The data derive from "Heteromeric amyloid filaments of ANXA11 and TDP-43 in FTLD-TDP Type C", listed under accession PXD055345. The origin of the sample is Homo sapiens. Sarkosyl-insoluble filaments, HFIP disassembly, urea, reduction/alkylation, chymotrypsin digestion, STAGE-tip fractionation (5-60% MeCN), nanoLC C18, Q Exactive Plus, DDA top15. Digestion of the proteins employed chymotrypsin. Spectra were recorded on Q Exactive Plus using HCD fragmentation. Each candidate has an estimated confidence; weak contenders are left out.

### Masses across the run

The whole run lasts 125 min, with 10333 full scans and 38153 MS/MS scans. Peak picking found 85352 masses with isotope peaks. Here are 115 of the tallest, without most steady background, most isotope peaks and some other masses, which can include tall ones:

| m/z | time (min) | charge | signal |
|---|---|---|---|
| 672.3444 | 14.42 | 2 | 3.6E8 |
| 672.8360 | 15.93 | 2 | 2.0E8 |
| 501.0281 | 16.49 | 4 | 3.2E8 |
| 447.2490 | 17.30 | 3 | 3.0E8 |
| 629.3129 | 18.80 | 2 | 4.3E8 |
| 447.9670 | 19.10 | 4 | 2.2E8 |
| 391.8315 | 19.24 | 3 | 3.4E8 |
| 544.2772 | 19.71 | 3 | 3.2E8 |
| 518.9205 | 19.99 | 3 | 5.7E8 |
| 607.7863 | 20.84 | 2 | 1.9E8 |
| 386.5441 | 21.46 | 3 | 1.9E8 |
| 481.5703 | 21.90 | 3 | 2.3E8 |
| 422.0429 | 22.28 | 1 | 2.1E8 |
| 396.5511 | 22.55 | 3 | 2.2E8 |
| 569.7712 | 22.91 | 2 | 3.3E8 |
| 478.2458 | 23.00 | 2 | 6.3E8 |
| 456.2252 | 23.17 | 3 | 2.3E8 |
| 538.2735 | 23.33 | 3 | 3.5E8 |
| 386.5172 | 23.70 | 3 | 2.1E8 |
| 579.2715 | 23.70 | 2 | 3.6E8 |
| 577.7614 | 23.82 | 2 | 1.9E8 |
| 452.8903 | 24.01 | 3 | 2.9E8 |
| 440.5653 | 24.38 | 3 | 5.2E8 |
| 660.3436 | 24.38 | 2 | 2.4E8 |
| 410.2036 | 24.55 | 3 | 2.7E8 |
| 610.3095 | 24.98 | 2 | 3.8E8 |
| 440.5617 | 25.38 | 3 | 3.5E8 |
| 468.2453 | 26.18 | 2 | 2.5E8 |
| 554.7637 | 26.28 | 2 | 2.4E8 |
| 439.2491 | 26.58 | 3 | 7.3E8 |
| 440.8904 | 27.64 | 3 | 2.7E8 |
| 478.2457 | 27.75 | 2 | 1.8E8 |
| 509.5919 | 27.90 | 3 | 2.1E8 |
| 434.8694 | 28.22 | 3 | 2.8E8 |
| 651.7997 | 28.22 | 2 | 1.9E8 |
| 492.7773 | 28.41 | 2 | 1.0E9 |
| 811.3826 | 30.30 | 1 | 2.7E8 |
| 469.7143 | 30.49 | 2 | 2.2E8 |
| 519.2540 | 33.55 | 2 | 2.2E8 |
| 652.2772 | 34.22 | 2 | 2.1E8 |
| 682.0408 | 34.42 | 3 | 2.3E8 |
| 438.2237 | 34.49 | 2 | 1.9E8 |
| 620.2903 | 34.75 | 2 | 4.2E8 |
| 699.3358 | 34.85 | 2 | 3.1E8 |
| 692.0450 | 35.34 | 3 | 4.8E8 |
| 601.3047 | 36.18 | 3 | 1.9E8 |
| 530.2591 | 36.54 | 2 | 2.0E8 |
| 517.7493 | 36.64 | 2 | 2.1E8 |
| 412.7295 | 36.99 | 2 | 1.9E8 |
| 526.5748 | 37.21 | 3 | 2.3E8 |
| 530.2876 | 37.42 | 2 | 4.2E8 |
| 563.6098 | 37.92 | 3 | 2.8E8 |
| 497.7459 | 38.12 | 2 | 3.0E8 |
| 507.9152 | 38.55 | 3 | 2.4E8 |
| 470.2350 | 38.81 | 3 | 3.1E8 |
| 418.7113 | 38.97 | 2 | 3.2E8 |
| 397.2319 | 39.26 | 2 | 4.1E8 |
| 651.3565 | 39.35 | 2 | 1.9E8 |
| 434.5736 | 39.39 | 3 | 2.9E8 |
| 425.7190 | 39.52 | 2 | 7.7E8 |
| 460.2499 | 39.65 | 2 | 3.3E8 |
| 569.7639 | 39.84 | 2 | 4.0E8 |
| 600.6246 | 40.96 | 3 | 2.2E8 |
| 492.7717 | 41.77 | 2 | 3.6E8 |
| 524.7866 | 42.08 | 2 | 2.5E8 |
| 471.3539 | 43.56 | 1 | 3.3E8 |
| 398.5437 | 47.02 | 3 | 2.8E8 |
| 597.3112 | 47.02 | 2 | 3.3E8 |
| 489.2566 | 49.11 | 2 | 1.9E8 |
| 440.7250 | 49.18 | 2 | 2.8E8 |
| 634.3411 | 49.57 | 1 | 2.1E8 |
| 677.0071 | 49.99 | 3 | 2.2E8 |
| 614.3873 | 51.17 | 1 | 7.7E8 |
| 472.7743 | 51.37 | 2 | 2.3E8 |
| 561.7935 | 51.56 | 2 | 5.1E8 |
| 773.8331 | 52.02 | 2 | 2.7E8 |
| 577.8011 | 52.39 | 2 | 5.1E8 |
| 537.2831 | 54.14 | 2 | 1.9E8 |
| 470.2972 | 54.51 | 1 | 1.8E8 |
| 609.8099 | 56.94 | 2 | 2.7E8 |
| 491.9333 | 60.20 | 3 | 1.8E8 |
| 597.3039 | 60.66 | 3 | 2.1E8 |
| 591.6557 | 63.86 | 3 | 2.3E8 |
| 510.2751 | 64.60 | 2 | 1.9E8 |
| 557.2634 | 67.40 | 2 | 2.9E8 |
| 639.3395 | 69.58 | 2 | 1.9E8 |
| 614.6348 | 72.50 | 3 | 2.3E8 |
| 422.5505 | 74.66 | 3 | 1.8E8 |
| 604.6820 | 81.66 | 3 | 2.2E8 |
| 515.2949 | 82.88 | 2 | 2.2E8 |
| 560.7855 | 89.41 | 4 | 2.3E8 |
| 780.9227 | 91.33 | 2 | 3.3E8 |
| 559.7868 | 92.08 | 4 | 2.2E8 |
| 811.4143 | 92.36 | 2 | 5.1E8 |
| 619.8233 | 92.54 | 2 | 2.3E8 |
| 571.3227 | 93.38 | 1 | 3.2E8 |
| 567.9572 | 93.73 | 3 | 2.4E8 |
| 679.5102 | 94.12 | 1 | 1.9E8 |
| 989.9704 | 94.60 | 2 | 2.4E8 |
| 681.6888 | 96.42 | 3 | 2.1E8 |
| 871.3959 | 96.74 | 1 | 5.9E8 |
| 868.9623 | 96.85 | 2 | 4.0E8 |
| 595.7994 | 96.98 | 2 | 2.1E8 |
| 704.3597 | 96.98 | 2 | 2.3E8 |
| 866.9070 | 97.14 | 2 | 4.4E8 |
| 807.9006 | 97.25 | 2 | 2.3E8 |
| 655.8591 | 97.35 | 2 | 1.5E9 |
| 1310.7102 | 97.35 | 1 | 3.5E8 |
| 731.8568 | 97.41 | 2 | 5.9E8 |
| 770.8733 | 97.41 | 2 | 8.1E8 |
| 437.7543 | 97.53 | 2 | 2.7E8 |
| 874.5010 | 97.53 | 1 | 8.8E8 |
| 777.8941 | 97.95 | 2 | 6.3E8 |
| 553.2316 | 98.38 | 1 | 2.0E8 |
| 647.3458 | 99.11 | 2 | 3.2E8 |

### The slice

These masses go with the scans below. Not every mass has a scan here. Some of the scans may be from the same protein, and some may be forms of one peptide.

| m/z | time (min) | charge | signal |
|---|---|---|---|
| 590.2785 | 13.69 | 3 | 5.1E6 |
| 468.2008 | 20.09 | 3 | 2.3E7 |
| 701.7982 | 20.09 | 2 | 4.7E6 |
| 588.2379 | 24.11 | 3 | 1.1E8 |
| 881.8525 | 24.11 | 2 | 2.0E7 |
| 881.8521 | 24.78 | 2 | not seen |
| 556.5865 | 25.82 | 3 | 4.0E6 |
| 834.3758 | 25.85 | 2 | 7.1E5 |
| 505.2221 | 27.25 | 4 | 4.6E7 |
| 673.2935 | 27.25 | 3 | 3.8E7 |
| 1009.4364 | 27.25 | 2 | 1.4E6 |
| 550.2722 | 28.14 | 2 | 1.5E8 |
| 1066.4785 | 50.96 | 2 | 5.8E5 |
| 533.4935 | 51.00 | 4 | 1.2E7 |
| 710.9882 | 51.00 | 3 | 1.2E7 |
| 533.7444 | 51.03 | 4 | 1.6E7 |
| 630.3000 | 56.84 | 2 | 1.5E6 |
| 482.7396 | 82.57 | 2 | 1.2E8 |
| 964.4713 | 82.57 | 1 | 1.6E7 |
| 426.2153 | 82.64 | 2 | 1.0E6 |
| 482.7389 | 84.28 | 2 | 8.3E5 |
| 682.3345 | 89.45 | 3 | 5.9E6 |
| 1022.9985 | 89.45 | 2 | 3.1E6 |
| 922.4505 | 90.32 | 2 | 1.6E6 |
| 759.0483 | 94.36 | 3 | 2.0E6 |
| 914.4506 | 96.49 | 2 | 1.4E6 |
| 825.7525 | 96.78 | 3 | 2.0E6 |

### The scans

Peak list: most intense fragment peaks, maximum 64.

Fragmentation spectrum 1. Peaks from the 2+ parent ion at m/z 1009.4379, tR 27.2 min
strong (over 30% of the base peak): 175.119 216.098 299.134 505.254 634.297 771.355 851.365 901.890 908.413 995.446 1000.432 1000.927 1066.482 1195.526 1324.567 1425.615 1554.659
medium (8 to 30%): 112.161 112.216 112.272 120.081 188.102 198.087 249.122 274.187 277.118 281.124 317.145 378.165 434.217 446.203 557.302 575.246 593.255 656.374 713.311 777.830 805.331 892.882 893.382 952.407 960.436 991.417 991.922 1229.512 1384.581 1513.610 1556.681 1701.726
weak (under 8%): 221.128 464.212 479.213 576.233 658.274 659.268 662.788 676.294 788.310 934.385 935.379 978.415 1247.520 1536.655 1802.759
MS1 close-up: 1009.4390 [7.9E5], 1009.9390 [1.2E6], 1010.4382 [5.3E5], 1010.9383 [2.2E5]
Leading candidate: NTTFETEEASHHEAC(+57.02)VR [0.99]
Protein: Septin-8 (SEPTIN8, Q92599)
Peaks accounted for: 175.12 y1; 274.19 y2; 434.22 y3; 505.25 y4; 634.30 y5; 771.36 y6; 908.41 y7; 995.45 y8; 1066.48 y9; 1195.53 y10; 1324.57 y11; 662.79 y11^2; 1425.62 y12; 713.31 y12^2; 1554.66 y13; 777.83 y13^2; 1701.73 y14; 851.37 y14^2; 1802.76 y15; 901.89 y15^2; 216.10 b2; 317.15 b3; 464.21 b4; 593.26 b5; 1247.52 b11; 1384.58 b12; 1513.61 b13; 978.42 y8-17; 1536.66 y13-18; 892.88 y15-18^2; 893.38 y15-17^2; 198.09 b2-18; 299.13 b3-18; 446.20 b4-18; 575.25 b5-18; 576.23 b5-17; 676.29 b6-18; 805.33 b7-18; 934.39 b8-18; 1229.51 b11-18; 188.10 a2; 1000.43 parent-18^2; 1000.93 parent-17^2; 221.13 int(TF-28); 249.12 int(TF); 277.12 int(FE); 378.17 int(TFE); 479.21 int(TTFE); 120.08 imm(F)

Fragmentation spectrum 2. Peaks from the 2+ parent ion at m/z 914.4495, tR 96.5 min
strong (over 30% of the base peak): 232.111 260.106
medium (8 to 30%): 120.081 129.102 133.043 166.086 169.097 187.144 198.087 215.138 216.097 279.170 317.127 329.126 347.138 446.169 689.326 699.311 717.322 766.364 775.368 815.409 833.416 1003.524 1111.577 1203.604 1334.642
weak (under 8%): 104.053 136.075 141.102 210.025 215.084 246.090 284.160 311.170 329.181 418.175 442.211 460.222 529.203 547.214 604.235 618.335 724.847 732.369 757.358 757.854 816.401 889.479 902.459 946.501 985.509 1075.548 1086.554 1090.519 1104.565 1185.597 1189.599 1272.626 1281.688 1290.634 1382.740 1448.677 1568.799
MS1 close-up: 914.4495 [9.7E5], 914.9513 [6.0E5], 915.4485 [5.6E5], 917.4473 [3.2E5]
Leading candidate: C(+57.02)VGETGIGKSTLMNTLF [0.99]
Protein: Septin-8 (SEPTIN8, Q92599)
Peaks accounted for: 166.09 y1; 279.17 y2; 1111.58 y10; 1281.69 y12; 1382.74 y13; 1568.80 y15; 260.11 b2; 317.13 b3; 446.17 b4; 547.21 b5; 604.24 b6; 717.32 b7; 1090.52 b11; 1203.60 b12; 1334.64 b13; 1448.68 b14; 724.85 b14^2; 775.37 b15^2; 529.20 b5-18; 699.31 b7-18; 1185.60 b12-18; 766.36 b15-18^2; 133.04 a1; 232.11 a2; 418.18 a4; 689.33 a7; 187.14 int(TL-28); 198.09 int(NT-18); 215.14 int(TL); 216.10 int(NT); 246.09 int(MN); 311.17 int(NTL-18); 329.13 int(MNT-18); 329.18 int(NTL); 347.14 int(MNT); 460.22 int(TLMN); 104.05 imm(M); 120.08 imm(F)

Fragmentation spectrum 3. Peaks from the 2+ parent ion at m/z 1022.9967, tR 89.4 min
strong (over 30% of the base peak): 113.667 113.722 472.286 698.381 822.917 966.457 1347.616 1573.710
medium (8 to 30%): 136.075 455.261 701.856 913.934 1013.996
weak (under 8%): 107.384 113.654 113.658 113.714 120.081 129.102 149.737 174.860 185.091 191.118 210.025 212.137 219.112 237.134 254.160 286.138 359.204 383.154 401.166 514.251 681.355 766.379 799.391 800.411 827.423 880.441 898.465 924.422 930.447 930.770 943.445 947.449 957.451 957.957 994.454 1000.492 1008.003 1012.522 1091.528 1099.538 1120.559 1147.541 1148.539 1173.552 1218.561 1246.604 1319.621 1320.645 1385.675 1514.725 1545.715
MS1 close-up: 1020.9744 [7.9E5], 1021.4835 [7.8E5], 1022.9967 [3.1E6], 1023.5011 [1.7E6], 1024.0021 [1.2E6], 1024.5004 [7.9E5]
Leading candidate: (+42.01)-AATDLERFSNAEPEPRSL [0.99]
Protein: Septin-8 (SEPTIN8, Q92599)
Peaks accounted for: 472.29 y4; 698.38 y6; 827.42 y7; 898.47 y8; 1099.54 y10; 1246.60 y11; 701.86 y12^2; 766.38 y13^2; 822.92 y14^2; 880.44 y15^2; 185.09 b2; 286.14 b3; 401.17 b4; 514.25 b5; 799.39 b7; 1147.54 b10; 1218.56 b11; 1347.62 b12; 1573.71 b14; 913.93 b16^2; 957.45 b17^2; 455.26 y4-17; 681.36 y6-17; 1385.68 y12-17; 1514.73 y13-17; 957.96 y17-17^2; 383.15 b4-18; 1319.62 a12; 1545.72 a14; 1014.00 parent-18^2; 254.16 int(PR); 120.08 imm(F); 1148.54 b10+i

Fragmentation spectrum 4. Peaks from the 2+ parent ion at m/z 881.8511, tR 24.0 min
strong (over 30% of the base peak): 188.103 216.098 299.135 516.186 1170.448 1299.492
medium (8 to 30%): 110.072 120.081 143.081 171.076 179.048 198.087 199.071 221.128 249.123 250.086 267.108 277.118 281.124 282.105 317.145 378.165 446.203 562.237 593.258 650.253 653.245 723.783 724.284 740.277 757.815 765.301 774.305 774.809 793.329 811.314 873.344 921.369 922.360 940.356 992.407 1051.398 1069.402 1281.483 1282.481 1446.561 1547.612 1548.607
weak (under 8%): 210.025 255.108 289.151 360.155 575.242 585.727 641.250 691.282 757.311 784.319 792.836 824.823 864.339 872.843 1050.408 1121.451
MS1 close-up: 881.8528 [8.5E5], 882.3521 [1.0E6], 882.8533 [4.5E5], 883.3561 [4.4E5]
Relative to scan 1, this peptide measures about 255.17 Da lighter. Recurring here: scan 1's b2, b3 and b5. Moved by the same mass: that scan's y3 to 179.05 (y1 here), y4 to 250.09 (y2 here), y6 to 516.19 (y4 here), y7 to 653.25 (y5 here), y8 to 740.28 (y6 here).
Leading candidate: NTTFETEEASHHEAC(+57.02) [0.99]
Protein: Septin-8 (SEPTIN8, Q92599)
Peaks accounted for: 179.05 y1; 250.09 y2; 516.19 y4; 653.25 y5; 740.28 y6; 811.31 y7; 940.36 y8; 1069.40 y9; 1170.45 y10; 585.73 y10^2; 1299.49 y11; 650.25 y11^2; 1446.56 y12; 723.78 y12^2; 1547.61 y13; 774.31 y13^2; 824.82 y14^2; 216.10 b2; 317.15 b3; 593.26 b5; 757.31 b13^2; 792.84 b14^2; 1051.40 y9-18; 1281.48 y11-18; 765.30 y13-18^2; 198.09 b2-18; 199.07 b2-17; 299.14 b3-18; 446.20 b4-18; 575.24 b5-18; 784.32 b14-17^2; 188.10 a2; 289.15 a3; 872.84 parent-18^2; 873.34 parent-17^2; 221.13 int(TF-28); 249.12 int(TF); 267.11 int(HE); 277.12 int(FE); 360.16 int(TFE-18); 378.17 int(TFE); 110.07 imm(H); 120.08 imm(F); 724.28 y12^2+i; 757.82 b13^2+i; 774.81 y13^2+i; 1282.48 y11-18+i; 1548.61 y13+i

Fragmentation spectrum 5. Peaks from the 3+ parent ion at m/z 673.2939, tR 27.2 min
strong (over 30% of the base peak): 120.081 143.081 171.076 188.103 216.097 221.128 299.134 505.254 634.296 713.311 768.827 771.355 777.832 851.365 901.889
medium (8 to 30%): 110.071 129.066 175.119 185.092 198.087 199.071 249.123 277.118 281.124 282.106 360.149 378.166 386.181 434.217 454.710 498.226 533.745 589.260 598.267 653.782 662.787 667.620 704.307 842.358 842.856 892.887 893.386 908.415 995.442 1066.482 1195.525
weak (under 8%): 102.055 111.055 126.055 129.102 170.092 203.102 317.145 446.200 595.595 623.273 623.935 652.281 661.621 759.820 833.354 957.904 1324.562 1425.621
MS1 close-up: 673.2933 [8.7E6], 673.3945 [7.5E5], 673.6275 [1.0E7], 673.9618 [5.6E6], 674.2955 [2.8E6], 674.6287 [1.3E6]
The same neutral mass as scan 1, at another charge and at about the same time. Recurring here: scan 1's y10, y11, y11^2, y12, y12^2, y13^2, y14^2 and y15^2.
Leading candidate: NTTFETEEASHHEAC(+57.02)VR [0.99]
Protein: Septin-8 (SEPTIN8, Q92599)
Peaks accounted for: 175.12 y1; 434.22 y3; 505.25 y4; 634.30 y5; 771.36 y6; 386.18 y6^2; 908.42 y7; 454.71 y7^2; 995.44 y8; 498.23 y8^2; 1066.48 y9; 533.75 y9^2; 1195.53 y10; 598.27 y10^2; 1324.56 y11; 662.79 y11^2; 1425.62 y12; 713.31 y12^2; 777.83 y13^2; 851.37 y14^2; 901.89 y15^2; 216.10 b2; 317.15 b3; 589.26 y10-18^2; 653.78 y11-18^2; 704.31 y12-18^2; 768.83 y13-18^2; 842.36 y14-18^2; 842.86 y14-17^2; 892.89 y15-18^2; 198.09 b2-18; 199.07 b2-17; 299.13 b3-18; 446.20 b4-18; 188.10 a2; 667.62 parent-17^3; 185.09 int(TT-18); 203.10 int(TT); 221.13 int(TF-28); 249.12 int(TF); 277.12 int(FE); 378.17 int(TFE); 102.06 imm(E); 110.07 imm(H); 120.08 imm(F); 893.39 y15-18^2+i

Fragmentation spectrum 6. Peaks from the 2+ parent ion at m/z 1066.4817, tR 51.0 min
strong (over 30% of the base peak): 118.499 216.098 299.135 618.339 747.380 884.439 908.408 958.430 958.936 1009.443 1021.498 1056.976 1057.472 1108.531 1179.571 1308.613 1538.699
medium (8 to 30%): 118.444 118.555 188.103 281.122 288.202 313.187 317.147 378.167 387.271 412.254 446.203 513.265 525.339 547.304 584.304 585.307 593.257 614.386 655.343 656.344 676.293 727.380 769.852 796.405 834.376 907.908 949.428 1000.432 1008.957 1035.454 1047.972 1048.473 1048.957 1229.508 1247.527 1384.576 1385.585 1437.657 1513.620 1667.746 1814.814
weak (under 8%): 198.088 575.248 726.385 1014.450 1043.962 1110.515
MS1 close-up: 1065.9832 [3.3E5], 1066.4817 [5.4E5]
Leading candidate: NTTFETEEASHHEAC(+57.02)VRL selected as M+1 [0.99]
Protein: Septin-8 (SEPTIN8, Q92599)
Peaks accounted for: 288.20 y2; 387.27 y3; 547.30 y4; 618.34 y5; 747.38 y6; 884.44 y7; 1021.50 y8; 1108.53 y9; 1179.57 y10; 1308.61 y11; 1437.66 y12; 1538.70 y13; 769.85 y13^2; 1667.75 y14; 834.38 y14^2; 1814.81 y15; 907.91 y15^2; 958.43 y16^2; 1008.96 y17^2; 216.10 b2; 317.15 b3; 593.26 b5; 1247.53 b11; 1384.58 b12; 1513.62 b13; 1000.43 b17^2; 949.43 y16-18^2; 198.09 b2-18; 299.14 b3-18; 446.20 b4-18; 575.25 b5-18; 676.29 b6-18; 1229.51 b11-18; 188.10 a2; 1056.98 parent-18^2; 1057.47 parent-17^2; 378.17 int(TFE); 908.41 y15^2+i; 958.94 y16^2+i; 1385.59 b12+i

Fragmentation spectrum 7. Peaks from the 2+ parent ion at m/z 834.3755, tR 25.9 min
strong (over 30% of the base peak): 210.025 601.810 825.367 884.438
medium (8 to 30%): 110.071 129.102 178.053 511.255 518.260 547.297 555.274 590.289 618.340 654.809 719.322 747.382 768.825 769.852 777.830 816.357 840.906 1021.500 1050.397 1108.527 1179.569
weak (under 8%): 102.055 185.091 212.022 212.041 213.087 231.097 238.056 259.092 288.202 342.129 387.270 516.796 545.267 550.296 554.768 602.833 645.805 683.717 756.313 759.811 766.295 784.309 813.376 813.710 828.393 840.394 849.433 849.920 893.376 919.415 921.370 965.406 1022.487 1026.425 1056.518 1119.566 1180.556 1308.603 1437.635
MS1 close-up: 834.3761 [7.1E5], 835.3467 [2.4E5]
Leading candidate: ETEEASHHEAC(+57.02)VRL [0.99]
Protein: Septin-8 (SEPTIN8, Q92599)
Peaks accounted for: 288.20 y2; 387.27 y3; 547.30 y4; 618.34 y5; 747.38 y6; 884.44 y7; 1021.50 y8; 511.26 y8^2; 1108.53 y9; 554.77 y9^2; 1179.57 y10; 590.29 y10^2; 1308.60 y11; 654.81 y11^2; 1437.64 y12; 719.32 y12^2; 769.85 y13^2; 231.10 b2; 784.31 b7; 921.37 b8; 1050.40 b9; 768.83 b13^2; 645.81 y11-18^2; 213.09 b2-18; 342.13 b3-18; 766.30 b7-18; 759.81 b13-18^2; 102.06 a1; 756.31 a7; 893.38 a8; 825.37 parent-18^2; 259.09 int(EE); 110.07 imm(H)

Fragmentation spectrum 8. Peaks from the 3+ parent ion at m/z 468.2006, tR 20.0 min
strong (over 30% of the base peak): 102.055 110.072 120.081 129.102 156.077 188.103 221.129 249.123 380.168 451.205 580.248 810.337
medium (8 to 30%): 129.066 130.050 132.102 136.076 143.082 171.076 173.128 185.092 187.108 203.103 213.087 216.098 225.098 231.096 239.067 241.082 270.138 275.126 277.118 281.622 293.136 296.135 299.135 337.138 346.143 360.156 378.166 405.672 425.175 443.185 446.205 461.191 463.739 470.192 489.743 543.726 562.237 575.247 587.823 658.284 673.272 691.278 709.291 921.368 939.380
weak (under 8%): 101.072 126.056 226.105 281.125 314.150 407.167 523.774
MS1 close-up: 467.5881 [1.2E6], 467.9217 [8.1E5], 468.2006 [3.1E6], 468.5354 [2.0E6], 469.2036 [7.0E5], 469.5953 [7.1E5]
Compared with scan 4, this peptide measures about 360.11 Da lighter. Shared peaks include scan 4's b2. Shifted by that mass: scan 4's y4 to 156.08 (y1 here), y5 to 293.14 (y2 here), y6 to 380.17 (y3 here), y7 to 451.21 (y4 here), y8 to 580.25 (y5 here).
Leading candidate: NTTFETEEASHH [0.99]
Protein: Septin-8 (SEPTIN8, Q92599)
Peaks accounted for: 156.08 y1; 293.14 y2; 380.17 y3; 451.21 y4; 226.11 y4^2; 580.25 y5; 709.29 y6; 810.34 y7; 405.67 y7^2; 939.38 y8; 470.19 y8^2; 543.73 y9^2; 216.10 b2; 275.13 y2-18; 562.24 y5-18; 281.62 y5-18^2; 691.28 y6-18; 346.14 y6-18^2; 921.37 y8-18; 461.19 y8-18^2; 299.14 b3-18; 446.21 b4-18; 575.25 b5-18; 188.10 a2; 185.09 int(TT-18); 203.10 int(TT); 213.09 int(ET-18); 221.13 int(TF-28); 225.10 int(SH); 231.10 int(ET); 249.12 int(TF); 277.12 int(FE); 296.14 int(ASH); 360.16 int(TFE-18); 378.17 int(TFE); 425.18 int(EASH); 102.06 imm(E); 110.07 imm(H); 120.08 imm(F)

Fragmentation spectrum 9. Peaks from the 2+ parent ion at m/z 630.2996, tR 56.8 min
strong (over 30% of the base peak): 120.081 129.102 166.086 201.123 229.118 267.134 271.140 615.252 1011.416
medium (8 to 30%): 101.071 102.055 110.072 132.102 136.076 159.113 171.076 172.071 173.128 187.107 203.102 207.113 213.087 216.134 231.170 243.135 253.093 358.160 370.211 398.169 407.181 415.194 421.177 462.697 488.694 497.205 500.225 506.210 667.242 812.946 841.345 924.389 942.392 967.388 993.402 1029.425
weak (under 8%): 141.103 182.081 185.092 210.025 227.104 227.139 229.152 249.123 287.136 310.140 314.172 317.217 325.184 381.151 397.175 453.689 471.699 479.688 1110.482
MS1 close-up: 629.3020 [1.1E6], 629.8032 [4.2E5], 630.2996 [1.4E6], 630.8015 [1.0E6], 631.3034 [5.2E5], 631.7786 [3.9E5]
Leading candidate: SFQHDPETSVL [0.99]
Protein: Neutral alpha-glucosidase AB (GANAB, Q14697)
Peaks accounted for: 132.10 y1; 231.17 y2; 500.23 b4; 615.25 b5; 841.35 b7; 421.18 b7^2; 942.39 b8; 471.70 b8^2; 1029.43 b9; 924.39 b8-18; 462.70 b8-18^2; 1011.42 b9-18; 506.21 b9-18^2; 1110.48 b10-18; 207.11 a2; 381.15 int(QHD); 101.07 imm(Q); 102.06 imm(E); 110.07 imm(H); 120.08 imm(F)

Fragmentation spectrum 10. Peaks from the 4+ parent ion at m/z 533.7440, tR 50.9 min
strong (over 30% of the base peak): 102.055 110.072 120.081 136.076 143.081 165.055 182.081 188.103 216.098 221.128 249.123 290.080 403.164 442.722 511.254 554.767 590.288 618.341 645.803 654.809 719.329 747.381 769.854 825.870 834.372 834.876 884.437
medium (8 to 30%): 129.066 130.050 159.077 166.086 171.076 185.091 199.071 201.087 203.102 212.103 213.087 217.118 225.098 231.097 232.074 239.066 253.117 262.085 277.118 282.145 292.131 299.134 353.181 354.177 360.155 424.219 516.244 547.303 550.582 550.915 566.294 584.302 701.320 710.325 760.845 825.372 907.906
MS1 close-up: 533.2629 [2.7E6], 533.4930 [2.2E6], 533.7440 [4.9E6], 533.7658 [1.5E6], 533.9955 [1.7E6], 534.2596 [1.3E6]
Leading candidate: NTTFETEEASHHEAC(+57.02)VRL selected as M+1 [0.99]
Protein: Septin-8 (SEPTIN8, Q92599)
Peaks accounted for: 547.30 y4; 618.34 y5; 747.38 y6; 884.44 y7; 442.72 y7^2; 511.25 y8^2; 554.77 y9^2; 590.29 y10^2; 654.81 y11^2; 719.33 y12^2; 769.85 y13^2; 834.37 y14^2; 907.91 y15^2; 216.10 b2; 645.80 y11-18^2; 710.33 y12-18^2; 760.85 y13-18^2; 825.37 y14-18^2; 825.87 y14-17^2; 199.07 b2-17; 299.13 b3-18; 188.10 a2; 159.08 int(AS); 185.09 int(TT-18); 201.09 int(EA); 203.10 int(TT); 213.09 int(ET-18); 221.13 int(TF-28); 225.10 int(SH); 231.10 int(ET); 232.07 int(AC(+57.02)); 249.12 int(TF); 277.12 int(FE); 102.06 imm(E); 110.07 imm(H); 120.08 imm(F); 834.88 y14^2+i

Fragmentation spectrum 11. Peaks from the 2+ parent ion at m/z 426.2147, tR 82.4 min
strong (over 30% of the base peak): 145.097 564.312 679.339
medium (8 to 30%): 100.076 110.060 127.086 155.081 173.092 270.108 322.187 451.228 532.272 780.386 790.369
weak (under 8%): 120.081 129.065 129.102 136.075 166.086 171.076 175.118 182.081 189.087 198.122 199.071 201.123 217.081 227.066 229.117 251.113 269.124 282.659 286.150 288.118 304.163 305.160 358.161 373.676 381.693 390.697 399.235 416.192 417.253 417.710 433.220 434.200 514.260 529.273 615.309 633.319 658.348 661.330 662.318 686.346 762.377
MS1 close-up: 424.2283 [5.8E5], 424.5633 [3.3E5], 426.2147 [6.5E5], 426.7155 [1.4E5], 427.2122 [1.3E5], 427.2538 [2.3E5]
Leading candidate: ATDLERF [0.99]
Protein: Septin-8 (SEPTIN8, Q92599)
Peaks accounted for: 166.09 y1; 322.19 y2; 451.23 y3; 564.31 y4; 282.66 y4^2; 679.34 y5; 780.39 y6; 390.70 y6^2; 173.09 b2; 288.12 b3; 686.35 b6; 305.16 y2-17; 433.22 y3-18; 434.20 y3-17; 661.33 y5-18; 662.32 y5-17; 762.38 y6-18; 381.69 y6-18^2; 155.08 b2-18; 270.11 b3-18; 145.10 a2; 658.35 a6; 189.09 int(TD-28); 199.07 int(TD-18); 201.12 int(DL-28); 217.08 int(TD); 229.12 int(DL); 286.15 int(ER); 358.16 int(DLE); 399.24 int(LER); 514.26 int(DLER); 120.08 imm(F)

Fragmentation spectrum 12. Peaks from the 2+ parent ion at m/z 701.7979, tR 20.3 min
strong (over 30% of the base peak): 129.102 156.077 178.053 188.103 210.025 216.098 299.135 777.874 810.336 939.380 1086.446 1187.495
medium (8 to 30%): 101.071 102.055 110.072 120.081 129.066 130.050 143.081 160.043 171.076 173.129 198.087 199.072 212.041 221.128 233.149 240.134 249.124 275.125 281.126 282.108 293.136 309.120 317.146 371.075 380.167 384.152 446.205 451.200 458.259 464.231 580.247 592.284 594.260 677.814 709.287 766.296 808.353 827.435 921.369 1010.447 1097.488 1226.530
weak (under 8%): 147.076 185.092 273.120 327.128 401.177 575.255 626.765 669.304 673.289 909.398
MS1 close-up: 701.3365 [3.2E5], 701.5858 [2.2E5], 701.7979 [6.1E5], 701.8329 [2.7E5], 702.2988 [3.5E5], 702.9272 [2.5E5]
Same neutral mass as scan 8, in a different charge state and at about the same time. The peaks in common include scan 8's y1, y2, y3, y4, y5, y6, y7 and y8.
Leading candidate: NTTFETEEASHH [0.99]
Protein: Septin-8 (SEPTIN8, Q92599)
Peaks accounted for: 156.08 y1; 293.14 y2; 380.17 y3; 451.20 y4; 580.25 y5; 709.29 y6; 810.34 y7; 939.38 y8; 1086.45 y9; 1187.50 y10; 216.10 b2; 317.15 b3; 275.13 y2-18; 921.37 y8-18; 198.09 b2-18; 199.07 b2-17; 299.14 b3-18; 446.21 b4-18; 188.10 a2; 221.13 int(TF-28); 249.12 int(TF); 102.06 imm(E); 110.07 imm(H); 120.08 imm(F)

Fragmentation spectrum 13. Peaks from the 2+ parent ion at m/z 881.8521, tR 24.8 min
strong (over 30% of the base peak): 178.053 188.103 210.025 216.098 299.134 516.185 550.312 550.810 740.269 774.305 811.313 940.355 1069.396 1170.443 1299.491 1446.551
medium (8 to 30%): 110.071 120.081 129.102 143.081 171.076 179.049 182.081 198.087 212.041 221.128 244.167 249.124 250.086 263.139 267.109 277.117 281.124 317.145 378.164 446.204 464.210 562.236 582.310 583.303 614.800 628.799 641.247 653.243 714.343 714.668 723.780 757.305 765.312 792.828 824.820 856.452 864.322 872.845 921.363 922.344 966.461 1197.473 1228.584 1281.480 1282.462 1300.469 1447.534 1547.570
The same precursor as scan 4. Shared peaks include that scan's y8, y9, y10, y11, y12, y12^2, y13^2 and y14^2.
Leading candidate: NTTFETEEASHHEAC(+57.02) [0.99]
Protein: Septin-8 (SEPTIN8, Q92599)
Peaks accounted for: 179.05 y1; 250.09 y2; 516.19 y4; 653.24 y5; 740.27 y6; 811.31 y7; 940.36 y8; 1069.40 y9; 1170.44 y10; 1299.49 y11; 1446.55 y12; 723.78 y12^2; 774.31 y13^2; 824.82 y14^2; 216.10 b2; 317.15 b3; 464.21 b4; 757.31 b13^2; 792.83 b14^2; 922.34 y8-18; 1281.48 y11-18; 641.25 y11-18^2; 198.09 b2-18; 299.13 b3-18; 446.20 b4-18; 188.10 a2; 872.85 parent-18^2; 221.13 int(TF-28); 249.12 int(TF); 267.11 int(HE); 277.12 int(FE); 378.16 int(TFE); 110.07 imm(H); 120.08 imm(F)

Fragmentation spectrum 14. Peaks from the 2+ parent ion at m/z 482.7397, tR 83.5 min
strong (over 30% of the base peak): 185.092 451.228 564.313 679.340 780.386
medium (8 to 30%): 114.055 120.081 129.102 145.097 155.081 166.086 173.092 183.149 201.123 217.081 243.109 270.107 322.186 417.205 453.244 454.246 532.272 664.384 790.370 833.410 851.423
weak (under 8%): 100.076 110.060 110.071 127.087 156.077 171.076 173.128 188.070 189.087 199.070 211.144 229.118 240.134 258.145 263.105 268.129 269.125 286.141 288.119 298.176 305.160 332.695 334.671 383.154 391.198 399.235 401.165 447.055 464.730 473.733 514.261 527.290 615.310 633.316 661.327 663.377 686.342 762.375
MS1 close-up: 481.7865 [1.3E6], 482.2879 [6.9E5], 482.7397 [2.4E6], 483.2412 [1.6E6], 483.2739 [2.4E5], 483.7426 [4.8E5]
Compared with scan 3, the neutral mass is about 1080.51 Da lighter. The peaks in common include scan 3's b2, b3 and b4. Shifted by that mass: that scan's y11 to 166.09 (y1 here).
Leading candidate: (+42.01)-AATDLERF [0.99]
Protein: Septin-8 (SEPTIN8, Q92599)
Peaks accounted for: 166.09 y1; 322.19 y2; 451.23 y3; 564.31 y4; 679.34 y5; 780.39 y6; 851.42 y7; 114.06 b1; 185.09 b2; 286.14 b3; 401.17 b4; 305.16 y2-17; 661.33 y5-18; 762.38 y6-18; 833.41 y7-18; 268.13 b3-18; 383.15 b4-18; 391.20 b7-18^2; 258.15 a3; 473.73 parent-18^2; 145.10 int(AT-28); 155.08 int(AT-18); 173.09 int(AT); 189.09 int(TD-28); 199.07 int(TD-18); 201.12 int(DL-28); 217.08 int(TD); 229.12 int(DL); 270.11 int(ATD-18); 288.12 int(ATD); 399.24 int(LER); 514.26 int(DLER); 120.08 imm(F)

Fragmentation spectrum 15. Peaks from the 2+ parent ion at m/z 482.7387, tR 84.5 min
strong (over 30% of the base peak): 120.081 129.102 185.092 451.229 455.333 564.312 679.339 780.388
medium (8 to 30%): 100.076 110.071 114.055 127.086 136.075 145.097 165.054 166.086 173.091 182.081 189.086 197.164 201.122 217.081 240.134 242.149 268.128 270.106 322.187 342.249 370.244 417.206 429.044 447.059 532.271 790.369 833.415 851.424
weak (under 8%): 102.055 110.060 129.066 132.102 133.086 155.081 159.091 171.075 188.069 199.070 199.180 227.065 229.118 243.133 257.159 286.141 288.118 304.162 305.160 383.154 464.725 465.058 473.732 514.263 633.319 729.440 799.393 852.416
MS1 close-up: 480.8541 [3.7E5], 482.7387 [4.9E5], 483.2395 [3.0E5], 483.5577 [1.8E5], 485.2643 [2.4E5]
Same precursor as scan 14. Shared peaks include scan 14's b3, y1, y2, y3, y4, y5, y6 and y7.
Leading candidate: (+42.01)-AATDLERF [0.99]
Protein: Septin-8 (SEPTIN8, Q92599)
Peaks accounted for: 166.09 y1; 322.19 y2; 451.23 y3; 564.31 y4; 679.34 y5; 780.39 y6; 851.42 y7; 114.06 b1; 185.09 b2; 286.14 b3; 799.39 b7; 305.16 y2-17; 833.42 y7-18; 417.21 y7-18^2; 268.13 b3-18; 383.15 b4-18; 473.73 parent-18^2; 145.10 int(AT-28); 155.08 int(AT-18); 173.09 int(AT); 189.09 int(TD-28); 199.07 int(TD-18); 201.12 int(DL-28); 217.08 int(TD); 229.12 int(DL); 243.13 int(LE); 270.11 int(ATD-18); 288.12 int(ATD); 514.26 int(DLER); 102.06 imm(E); 120.08 imm(F)

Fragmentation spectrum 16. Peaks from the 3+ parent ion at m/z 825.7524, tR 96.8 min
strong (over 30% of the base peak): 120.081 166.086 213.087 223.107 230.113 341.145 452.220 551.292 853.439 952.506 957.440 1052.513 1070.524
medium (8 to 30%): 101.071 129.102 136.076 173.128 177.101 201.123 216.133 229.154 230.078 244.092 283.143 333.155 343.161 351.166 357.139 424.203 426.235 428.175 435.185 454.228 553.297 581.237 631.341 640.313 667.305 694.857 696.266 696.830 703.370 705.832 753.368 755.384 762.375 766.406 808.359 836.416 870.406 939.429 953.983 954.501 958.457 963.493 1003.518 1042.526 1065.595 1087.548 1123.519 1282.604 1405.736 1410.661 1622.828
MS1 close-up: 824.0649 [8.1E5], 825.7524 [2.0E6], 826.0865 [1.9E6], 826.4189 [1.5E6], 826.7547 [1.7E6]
Leading candidate: SLGGHVGFDSLPDQLVSKSVTQGF [0.99]
Protein: Septin-8 (SEPTIN8, Q92599)
Peaks accounted for: 166.09 y1; 223.11 y2; 351.17 y3; 766.41 y7; 853.44 y8; 952.51 y9; 1065.60 y10; 1405.74 y13; 703.37 y13^2; 201.12 b2; 452.22 b5; 551.29 b6; 755.38 b8; 870.41 b9; 957.44 b10; 1070.52 b11; 1282.60 b13; 1410.66 b14; 705.83 b14^2; 762.38 b15^2; 1622.83 b16; 333.16 y3-18; 435.19 y4-17; 836.42 y8-17; 694.86 y13-17^2; 939.43 b10-18; 1052.51 b11-18; 696.83 b14-18^2; 753.37 b15-18^2; 953.98 b19-18^2; 1003.52 b20-18^2; 173.13 a2; 1042.53 a11; 213.09 int(PD); 216.13 int(SK); 230.11 int(TQ); 244.09 int(DQ); 341.15 int(PDQ); 454.23 int(LPDQ); 553.30 int(PDQLV); 101.07 imm(Q); 120.08 imm(F)

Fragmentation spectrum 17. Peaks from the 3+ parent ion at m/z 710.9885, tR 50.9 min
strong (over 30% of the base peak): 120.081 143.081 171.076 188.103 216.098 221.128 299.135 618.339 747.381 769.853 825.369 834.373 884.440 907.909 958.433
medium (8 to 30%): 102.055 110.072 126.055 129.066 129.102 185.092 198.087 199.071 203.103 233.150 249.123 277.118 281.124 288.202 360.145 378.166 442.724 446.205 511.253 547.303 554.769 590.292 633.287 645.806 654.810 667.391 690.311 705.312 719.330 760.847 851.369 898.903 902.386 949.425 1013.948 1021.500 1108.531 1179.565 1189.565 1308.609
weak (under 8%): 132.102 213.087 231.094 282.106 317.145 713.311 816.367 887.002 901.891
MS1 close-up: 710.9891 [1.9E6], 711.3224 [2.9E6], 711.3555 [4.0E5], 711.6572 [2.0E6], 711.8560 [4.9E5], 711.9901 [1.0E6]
Compared with scan 1, this peptide measures about 113.08 Da heavier. The peaks in common include that scan's b2 and b3. Shifted by that mass: scan 1's y1 to 288.20 (y2 here), y3 to 547.30 (y4 here), y4 to 618.34 (y5 here), y5 to 747.38 (y6 here), y6 to 884.44 (y7 here).
Leading candidate: NTTFETEEASHHEAC(+57.02)VRL [0.99]
Protein: Septin-8 (SEPTIN8, Q92599)
Peaks accounted for: 132.10 y1; 288.20 y2; 547.30 y4; 618.34 y5; 747.38 y6; 884.44 y7; 442.72 y7^2; 1021.50 y8; 511.25 y8^2; 1108.53 y9; 554.77 y9^2; 1179.57 y10; 590.29 y10^2; 1308.61 y11; 654.81 y11^2; 719.33 y12^2; 769.85 y13^2; 834.37 y14^2; 907.91 y15^2; 958.43 y16^2; 216.10 b2; 317.15 b3; 645.81 y11-18^2; 760.85 y13-18^2; 825.37 y14-18^2; 898.90 y15-18^2; 949.43 y16-18^2; 198.09 b2-18; 199.07 b2-17; 299.14 b3-18; 446.21 b4-18; 188.10 a2; 705.31 parent-17^3; 185.09 int(TT-18); 203.10 int(TT); 221.13 int(TF-28); 249.12 int(TF); 277.12 int(FE); 378.17 int(TFE); 102.06 imm(E); 110.07 imm(H); 120.08 imm(F)

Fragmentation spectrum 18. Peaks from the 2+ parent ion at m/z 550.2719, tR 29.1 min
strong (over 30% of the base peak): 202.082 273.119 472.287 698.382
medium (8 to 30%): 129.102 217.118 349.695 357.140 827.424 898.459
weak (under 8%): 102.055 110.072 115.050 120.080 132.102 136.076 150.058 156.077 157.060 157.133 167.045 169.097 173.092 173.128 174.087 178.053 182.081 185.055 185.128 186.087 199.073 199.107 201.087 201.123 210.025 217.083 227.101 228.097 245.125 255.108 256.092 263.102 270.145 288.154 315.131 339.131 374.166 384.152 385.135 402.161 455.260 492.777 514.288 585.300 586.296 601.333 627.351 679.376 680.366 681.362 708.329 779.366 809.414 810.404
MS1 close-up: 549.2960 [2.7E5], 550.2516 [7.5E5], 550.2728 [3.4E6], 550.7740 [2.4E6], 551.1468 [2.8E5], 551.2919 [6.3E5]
Relative to scan 3, this peptide measures about 945.45 Da lighter. Recurring here: scan 3's y4, y6, y7 and y8. Moved by the same mass: scan 3's b11 to 273.12 (b3 here), b12 to 402.16 (b4 here).
Leading candidate: SNAEPEPRSL [0.99]
Protein: Septin-8 (SEPTIN8, Q92599)
Peaks accounted for: 132.10 y1; 472.29 y4; 601.33 y5; 698.38 y6; 349.70 y6^2; 827.42 y7; 898.46 y8; 202.08 b2; 273.12 b3; 402.16 b4; 201.12 y2-18; 455.26 y4-17; 680.37 y6-18; 681.36 y6-17; 809.41 y7-18; 810.40 y7-17; 185.06 b2-17; 255.11 b3-18; 256.09 b3-17; 384.15 b4-18; 385.14 b4-17; 174.09 a2; 245.13 a3; 374.17 a4; 173.09 int(AE-28); 186.09 int(NA); 199.11 int(EP-28); 201.09 int(AE); 227.10 int(EP); 315.13 int(NAE); 102.06 imm(E)

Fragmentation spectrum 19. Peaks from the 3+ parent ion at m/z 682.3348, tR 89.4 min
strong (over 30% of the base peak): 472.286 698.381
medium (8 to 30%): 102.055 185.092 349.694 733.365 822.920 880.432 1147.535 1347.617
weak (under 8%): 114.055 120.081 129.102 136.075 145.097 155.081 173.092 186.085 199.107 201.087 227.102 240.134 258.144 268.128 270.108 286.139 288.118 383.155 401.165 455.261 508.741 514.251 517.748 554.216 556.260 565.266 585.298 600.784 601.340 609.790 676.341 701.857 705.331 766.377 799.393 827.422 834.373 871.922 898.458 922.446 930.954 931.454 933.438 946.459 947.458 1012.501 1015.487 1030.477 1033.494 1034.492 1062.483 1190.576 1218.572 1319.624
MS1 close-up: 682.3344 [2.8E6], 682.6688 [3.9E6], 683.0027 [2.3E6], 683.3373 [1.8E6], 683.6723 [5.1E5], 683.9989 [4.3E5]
The same neutral mass as scan 3, in a different charge state and at about the same time. Recurring here: that scan's y4, y6, y7, y8, y12^2, y13^2, y14^2 and y15^2.
Leading candidate: (+42.01)-AATDLERFSNAEPEPRSL [0.99]
Protein: Septin-8 (SEPTIN8, Q92599)
Peaks accounted for: 472.29 y4; 698.38 y6; 349.69 y6^2; 827.42 y7; 898.46 y8; 1012.50 y9; 701.86 y12^2; 766.38 y13^2; 822.92 y14^2; 880.43 y15^2; 930.95 y16^2; 114.06 b1; 185.09 b2; 286.14 b3; 401.17 b4; 514.25 b5; 799.39 b7; 946.46 b8; 1033.49 b9; 1147.54 b10; 1218.57 b11; 609.79 b11^2; 1347.62 b12; 455.26 y4-17; 871.92 y15-17^2; 922.45 y16-17^2; 268.13 b3-18; 383.16 b4-18; 1015.49 b9-18; 508.74 b9-17^2; 565.27 b10-18^2; 600.78 b11-18^2; 258.14 a3; 1190.58 a11; 1319.62 a12; 145.10 int(AT-28); 155.08 int(AT-18); 173.09 int(AT); 199.11 int(EP-28); 201.09 int(AE); 227.10 int(EP); 270.11 int(ATD-18); 288.12 int(ATD); 102.06 imm(E); 120.08 imm(F); 931.45 y16^2+i; 947.46 b8+i; 1034.49 b9+i

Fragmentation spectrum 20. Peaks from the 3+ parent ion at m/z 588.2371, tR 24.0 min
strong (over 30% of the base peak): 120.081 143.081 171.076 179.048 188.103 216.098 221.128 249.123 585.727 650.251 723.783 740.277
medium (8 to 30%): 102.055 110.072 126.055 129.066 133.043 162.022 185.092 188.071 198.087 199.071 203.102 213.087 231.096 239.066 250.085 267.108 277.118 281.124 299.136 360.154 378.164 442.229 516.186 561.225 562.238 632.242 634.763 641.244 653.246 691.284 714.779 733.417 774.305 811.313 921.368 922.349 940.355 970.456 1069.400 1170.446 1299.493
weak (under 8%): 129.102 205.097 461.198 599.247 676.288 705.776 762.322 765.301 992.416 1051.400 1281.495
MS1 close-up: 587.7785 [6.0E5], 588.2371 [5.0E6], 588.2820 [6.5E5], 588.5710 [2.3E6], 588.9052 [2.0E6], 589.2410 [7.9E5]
Same neutral mass as scan 13, in a different charge state. Shared peaks include that scan's y6, y7, y8, y9, y10, y11, y12^2 and y13^2.
Leading candidate: NTTFETEEASHHEAC(+57.02) [0.99]
Protein: Septin-8 (SEPTIN8, Q92599)
Peaks accounted for: 179.05 y1; 250.09 y2; 516.19 y4; 653.25 y5; 740.28 y6; 811.31 y7; 940.36 y8; 1069.40 y9; 1170.45 y10; 585.73 y10^2; 1299.49 y11; 650.25 y11^2; 723.78 y12^2; 774.31 y13^2; 216.10 b2; 922.35 y8-18; 641.24 y11-18^2; 714.78 y12-18^2; 765.30 y13-18^2; 198.09 b2-18; 199.07 b2-17; 299.14 b3-18; 676.29 b6-18; 188.10 a2; 185.09 int(TT-18); 203.10 int(TT); 213.09 int(ET-18); 221.13 int(TF-28); 231.10 int(ET); 249.12 int(TF); 267.11 int(HE); 277.12 int(FE); 360.15 int(TFE-18); 378.16 int(TFE); 102.06 imm(E); 110.07 imm(H); 120.08 imm(F); 133.04 imm(C(cam))

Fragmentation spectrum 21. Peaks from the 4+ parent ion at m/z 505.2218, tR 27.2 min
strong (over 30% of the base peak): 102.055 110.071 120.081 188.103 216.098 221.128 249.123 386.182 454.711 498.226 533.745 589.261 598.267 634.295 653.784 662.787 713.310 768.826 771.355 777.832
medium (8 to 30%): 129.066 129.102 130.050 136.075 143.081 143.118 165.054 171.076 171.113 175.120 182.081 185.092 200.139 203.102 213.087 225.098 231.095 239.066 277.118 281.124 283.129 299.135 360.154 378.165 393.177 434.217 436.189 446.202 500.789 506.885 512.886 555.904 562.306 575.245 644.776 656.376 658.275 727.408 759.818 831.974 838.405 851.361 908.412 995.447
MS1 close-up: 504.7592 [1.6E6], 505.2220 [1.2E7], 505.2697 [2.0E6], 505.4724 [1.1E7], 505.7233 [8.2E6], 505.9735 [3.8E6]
The same neutral mass as scan 5, at another charge and at about the same time. Recurring here: that scan's y8, y8^2, y9^2, y10^2, y11^2, y12^2, y13^2 and y14^2.
Leading candidate: NTTFETEEASHHEAC(+57.02)VR [0.99]
Protein: Septin-8 (SEPTIN8, Q92599)
Peaks accounted for: 175.12 y1; 434.22 y3; 634.30 y5; 771.36 y6; 386.18 y6^2; 908.41 y7; 454.71 y7^2; 995.45 y8; 498.23 y8^2; 533.75 y9^2; 598.27 y10^2; 662.79 y11^2; 713.31 y12^2; 777.83 y13^2; 851.36 y14^2; 216.10 b2; 589.26 y10-18^2; 653.78 y11-18^2; 768.83 y13-18^2; 299.14 b3-18; 446.20 b4-18; 575.25 b5-18; 188.10 a2; 185.09 int(TT-18); 203.10 int(TT); 213.09 int(ET-18); 221.13 int(TF-28); 225.10 int(SH); 231.10 int(ET); 249.12 int(TF); 277.12 int(FE); 360.15 int(TFE-18); 378.17 int(TFE); 102.06 imm(E); 110.07 imm(H); 120.08 imm(F)

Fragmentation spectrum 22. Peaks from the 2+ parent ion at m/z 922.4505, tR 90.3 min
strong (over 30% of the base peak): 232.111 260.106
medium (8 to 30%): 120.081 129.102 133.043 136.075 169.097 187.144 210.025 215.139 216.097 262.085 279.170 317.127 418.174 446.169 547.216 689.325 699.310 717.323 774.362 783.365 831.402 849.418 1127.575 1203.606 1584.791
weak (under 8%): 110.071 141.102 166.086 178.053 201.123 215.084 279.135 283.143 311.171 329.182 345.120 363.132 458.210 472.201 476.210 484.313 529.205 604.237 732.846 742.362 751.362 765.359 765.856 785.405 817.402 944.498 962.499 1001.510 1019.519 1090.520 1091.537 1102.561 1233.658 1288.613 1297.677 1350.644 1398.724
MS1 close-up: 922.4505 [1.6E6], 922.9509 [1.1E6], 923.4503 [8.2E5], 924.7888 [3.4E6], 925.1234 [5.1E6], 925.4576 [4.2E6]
Against scan 2, the neutral mass is about 16.00 Da heavier. The peaks in common include scan 2's b4, b5, b6, b7, b11, b12, y1 and y2. Shifted by that mass, divided by the ion's charge: that scan's b13 to 1350.64, b14^2 to 732.85, b15^2 to 783.37, y10 to 1127.58, y12 to 1297.68.
Leading candidate: C(+57.02)VGETGIGKSTLM(+15.99)NTLF [0.99]
Protein: Septin-8 (SEPTIN8, Q92599)
Peaks accounted for: 166.09 y1; 279.17 y2; 1127.58 y10; 1297.68 y12; 1398.72 y13; 1584.79 y15; 260.11 b2; 317.13 b3; 446.17 b4; 547.22 b5; 604.24 b6; 717.32 b7; 1090.52 b11; 1203.61 b12; 1350.64 b13; 732.85 b14^2; 783.37 b15^2; 529.21 b5-18; 699.31 b7-18; 774.36 b15-18^2; 831.40 b16-17^2; 133.04 a1; 232.11 a2; 418.17 a4; 689.33 a7; 187.14 int(TL-28); 215.14 int(TL); 216.10 int(NT); 262.09 int(M(+15.99)N); 311.17 int(NTL-18); 329.18 int(NTL); 345.12 int(M(+15.99)NT-18); 363.13 int(M(+15.99)NT); 120.08 imm(F)

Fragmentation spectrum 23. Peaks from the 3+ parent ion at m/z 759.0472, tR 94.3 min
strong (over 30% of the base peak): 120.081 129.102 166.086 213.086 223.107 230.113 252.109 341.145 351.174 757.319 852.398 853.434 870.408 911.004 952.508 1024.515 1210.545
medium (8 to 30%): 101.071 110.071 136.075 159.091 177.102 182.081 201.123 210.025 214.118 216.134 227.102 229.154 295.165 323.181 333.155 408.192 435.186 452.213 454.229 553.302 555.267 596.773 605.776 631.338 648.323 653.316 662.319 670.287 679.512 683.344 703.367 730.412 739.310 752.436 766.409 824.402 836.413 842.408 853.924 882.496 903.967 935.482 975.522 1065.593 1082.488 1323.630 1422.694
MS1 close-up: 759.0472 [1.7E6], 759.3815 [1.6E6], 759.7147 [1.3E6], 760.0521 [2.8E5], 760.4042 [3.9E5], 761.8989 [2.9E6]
Compared with scan 16, the neutral mass is about 200.12 Da lighter. The peaks in common include scan 16's y1, y2, y7, y8, y9, y10 and y13^2. Shifted by that mass: that scan's b5 to 252.11 (b3 here), b6 to 351.17 (b4 here), b8 to 555.27 (b6 here), b9 to 670.29 (b7 here), b10 to 757.32 (b8 here).
Leading candidate: GGHVGFDSLPDQLVSKSVTQGF [0.99]
Protein: Septin-8 (SEPTIN8, Q92599)
Peaks accounted for: 166.09 y1; 223.11 y2; 452.21 y4; 766.41 y7; 853.43 y8; 952.51 y9; 1065.59 y10; 703.37 y13^2; 252.11 b3; 351.17 b4; 555.27 b6; 670.29 b7; 757.32 b8; 870.41 b9; 1082.49 b11; 1210.55 b12; 605.78 b12^2; 1323.63 b13; 662.32 b13^2; 1422.69 b14; 333.16 y3-18; 435.19 y4-17; 836.41 y8-17; 935.48 y9-17; 739.31 b8-18; 852.40 b9-18; 596.77 b12-18^2; 653.32 b13-18^2; 853.92 b17-18^2; 323.18 a4; 842.41 a9; 201.12 int(SL); 213.09 int(PD); 216.13 int(SK); 230.11 int(TQ); 341.15 int(PDQ); 454.23 int(LPDQ); 101.07 imm(Q); 110.07 imm(H); 120.08 imm(F)

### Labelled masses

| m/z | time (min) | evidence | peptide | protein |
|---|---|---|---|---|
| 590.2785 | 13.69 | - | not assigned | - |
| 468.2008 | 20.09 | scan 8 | NTTFETEEASHH | SEPTIN8 |
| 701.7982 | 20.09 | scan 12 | NTTFETEEASHH | SEPTIN8 |
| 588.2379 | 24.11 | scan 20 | NTTFETEEASHHEAC(+57.02) | SEPTIN8 |
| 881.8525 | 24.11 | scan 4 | NTTFETEEASHHEAC(+57.02) | SEPTIN8 |
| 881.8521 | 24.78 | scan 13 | NTTFETEEASHHEAC(+57.02) | SEPTIN8 |
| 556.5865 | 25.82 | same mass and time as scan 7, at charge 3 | ETEEASHHEAC(+57.02)VRL | SEPTIN8 |
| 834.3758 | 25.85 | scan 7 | ETEEASHHEAC(+57.02)VRL | SEPTIN8 |
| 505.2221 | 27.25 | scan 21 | NTTFETEEASHHEAC(+57.02)VR | SEPTIN8 |
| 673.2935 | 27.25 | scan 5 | NTTFETEEASHHEAC(+57.02)VR | SEPTIN8 |
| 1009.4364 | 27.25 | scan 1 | NTTFETEEASHHEAC(+57.02)VR | SEPTIN8 |
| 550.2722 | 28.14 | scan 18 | SNAEPEPRSL | SEPTIN8 |
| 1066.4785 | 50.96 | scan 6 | NTTFETEEASHHEAC(+57.02)VRL selected as M+1 | SEPTIN8 |
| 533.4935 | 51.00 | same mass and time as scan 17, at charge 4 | NTTFETEEASHHEAC(+57.02)VRL | SEPTIN8 |
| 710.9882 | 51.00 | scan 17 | NTTFETEEASHHEAC(+57.02)VRL | SEPTIN8 |
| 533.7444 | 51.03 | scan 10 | NTTFETEEASHHEAC(+57.02)VRL selected as M+1 | SEPTIN8 |
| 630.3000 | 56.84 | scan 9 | SFQHDPETSVL | GANAB |
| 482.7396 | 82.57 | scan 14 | (+42.01)-AATDLERF | SEPTIN8 |
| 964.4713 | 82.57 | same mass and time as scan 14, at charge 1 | (+42.01)-AATDLERF | SEPTIN8 |
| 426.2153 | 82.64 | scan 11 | ATDLERF | SEPTIN8 |
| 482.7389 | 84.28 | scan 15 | (+42.01)-AATDLERF | SEPTIN8 |
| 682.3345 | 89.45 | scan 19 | (+42.01)-AATDLERFSNAEPEPRSL | SEPTIN8 |
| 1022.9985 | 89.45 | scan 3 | (+42.01)-AATDLERFSNAEPEPRSL | SEPTIN8 |
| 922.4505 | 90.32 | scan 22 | C(+57.02)VGETGIGKSTLM(+15.99)NTLF | SEPTIN8 |
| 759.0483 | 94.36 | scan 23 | GGHVGFDSLPDQLVSKSVTQGF | SEPTIN8 |
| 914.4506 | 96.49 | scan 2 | C(+57.02)VGETGIGKSTLMNTLF | SEPTIN8 |
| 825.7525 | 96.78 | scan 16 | SLGGHVGFDSLPDQLVSKSVTQGF | SEPTIN8 |

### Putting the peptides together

- Scans 1, 2, 3, 4, 5, 6, 7, 8, 10, 11, 12, 13, 14, 15, 16, 17, 18, 19, 20, 21, 22 and 23: 12 peptides of Septin-8 (SEPTIN8, Q92599). These scans cover residues 2-43 and 49-83 of its 483 residues.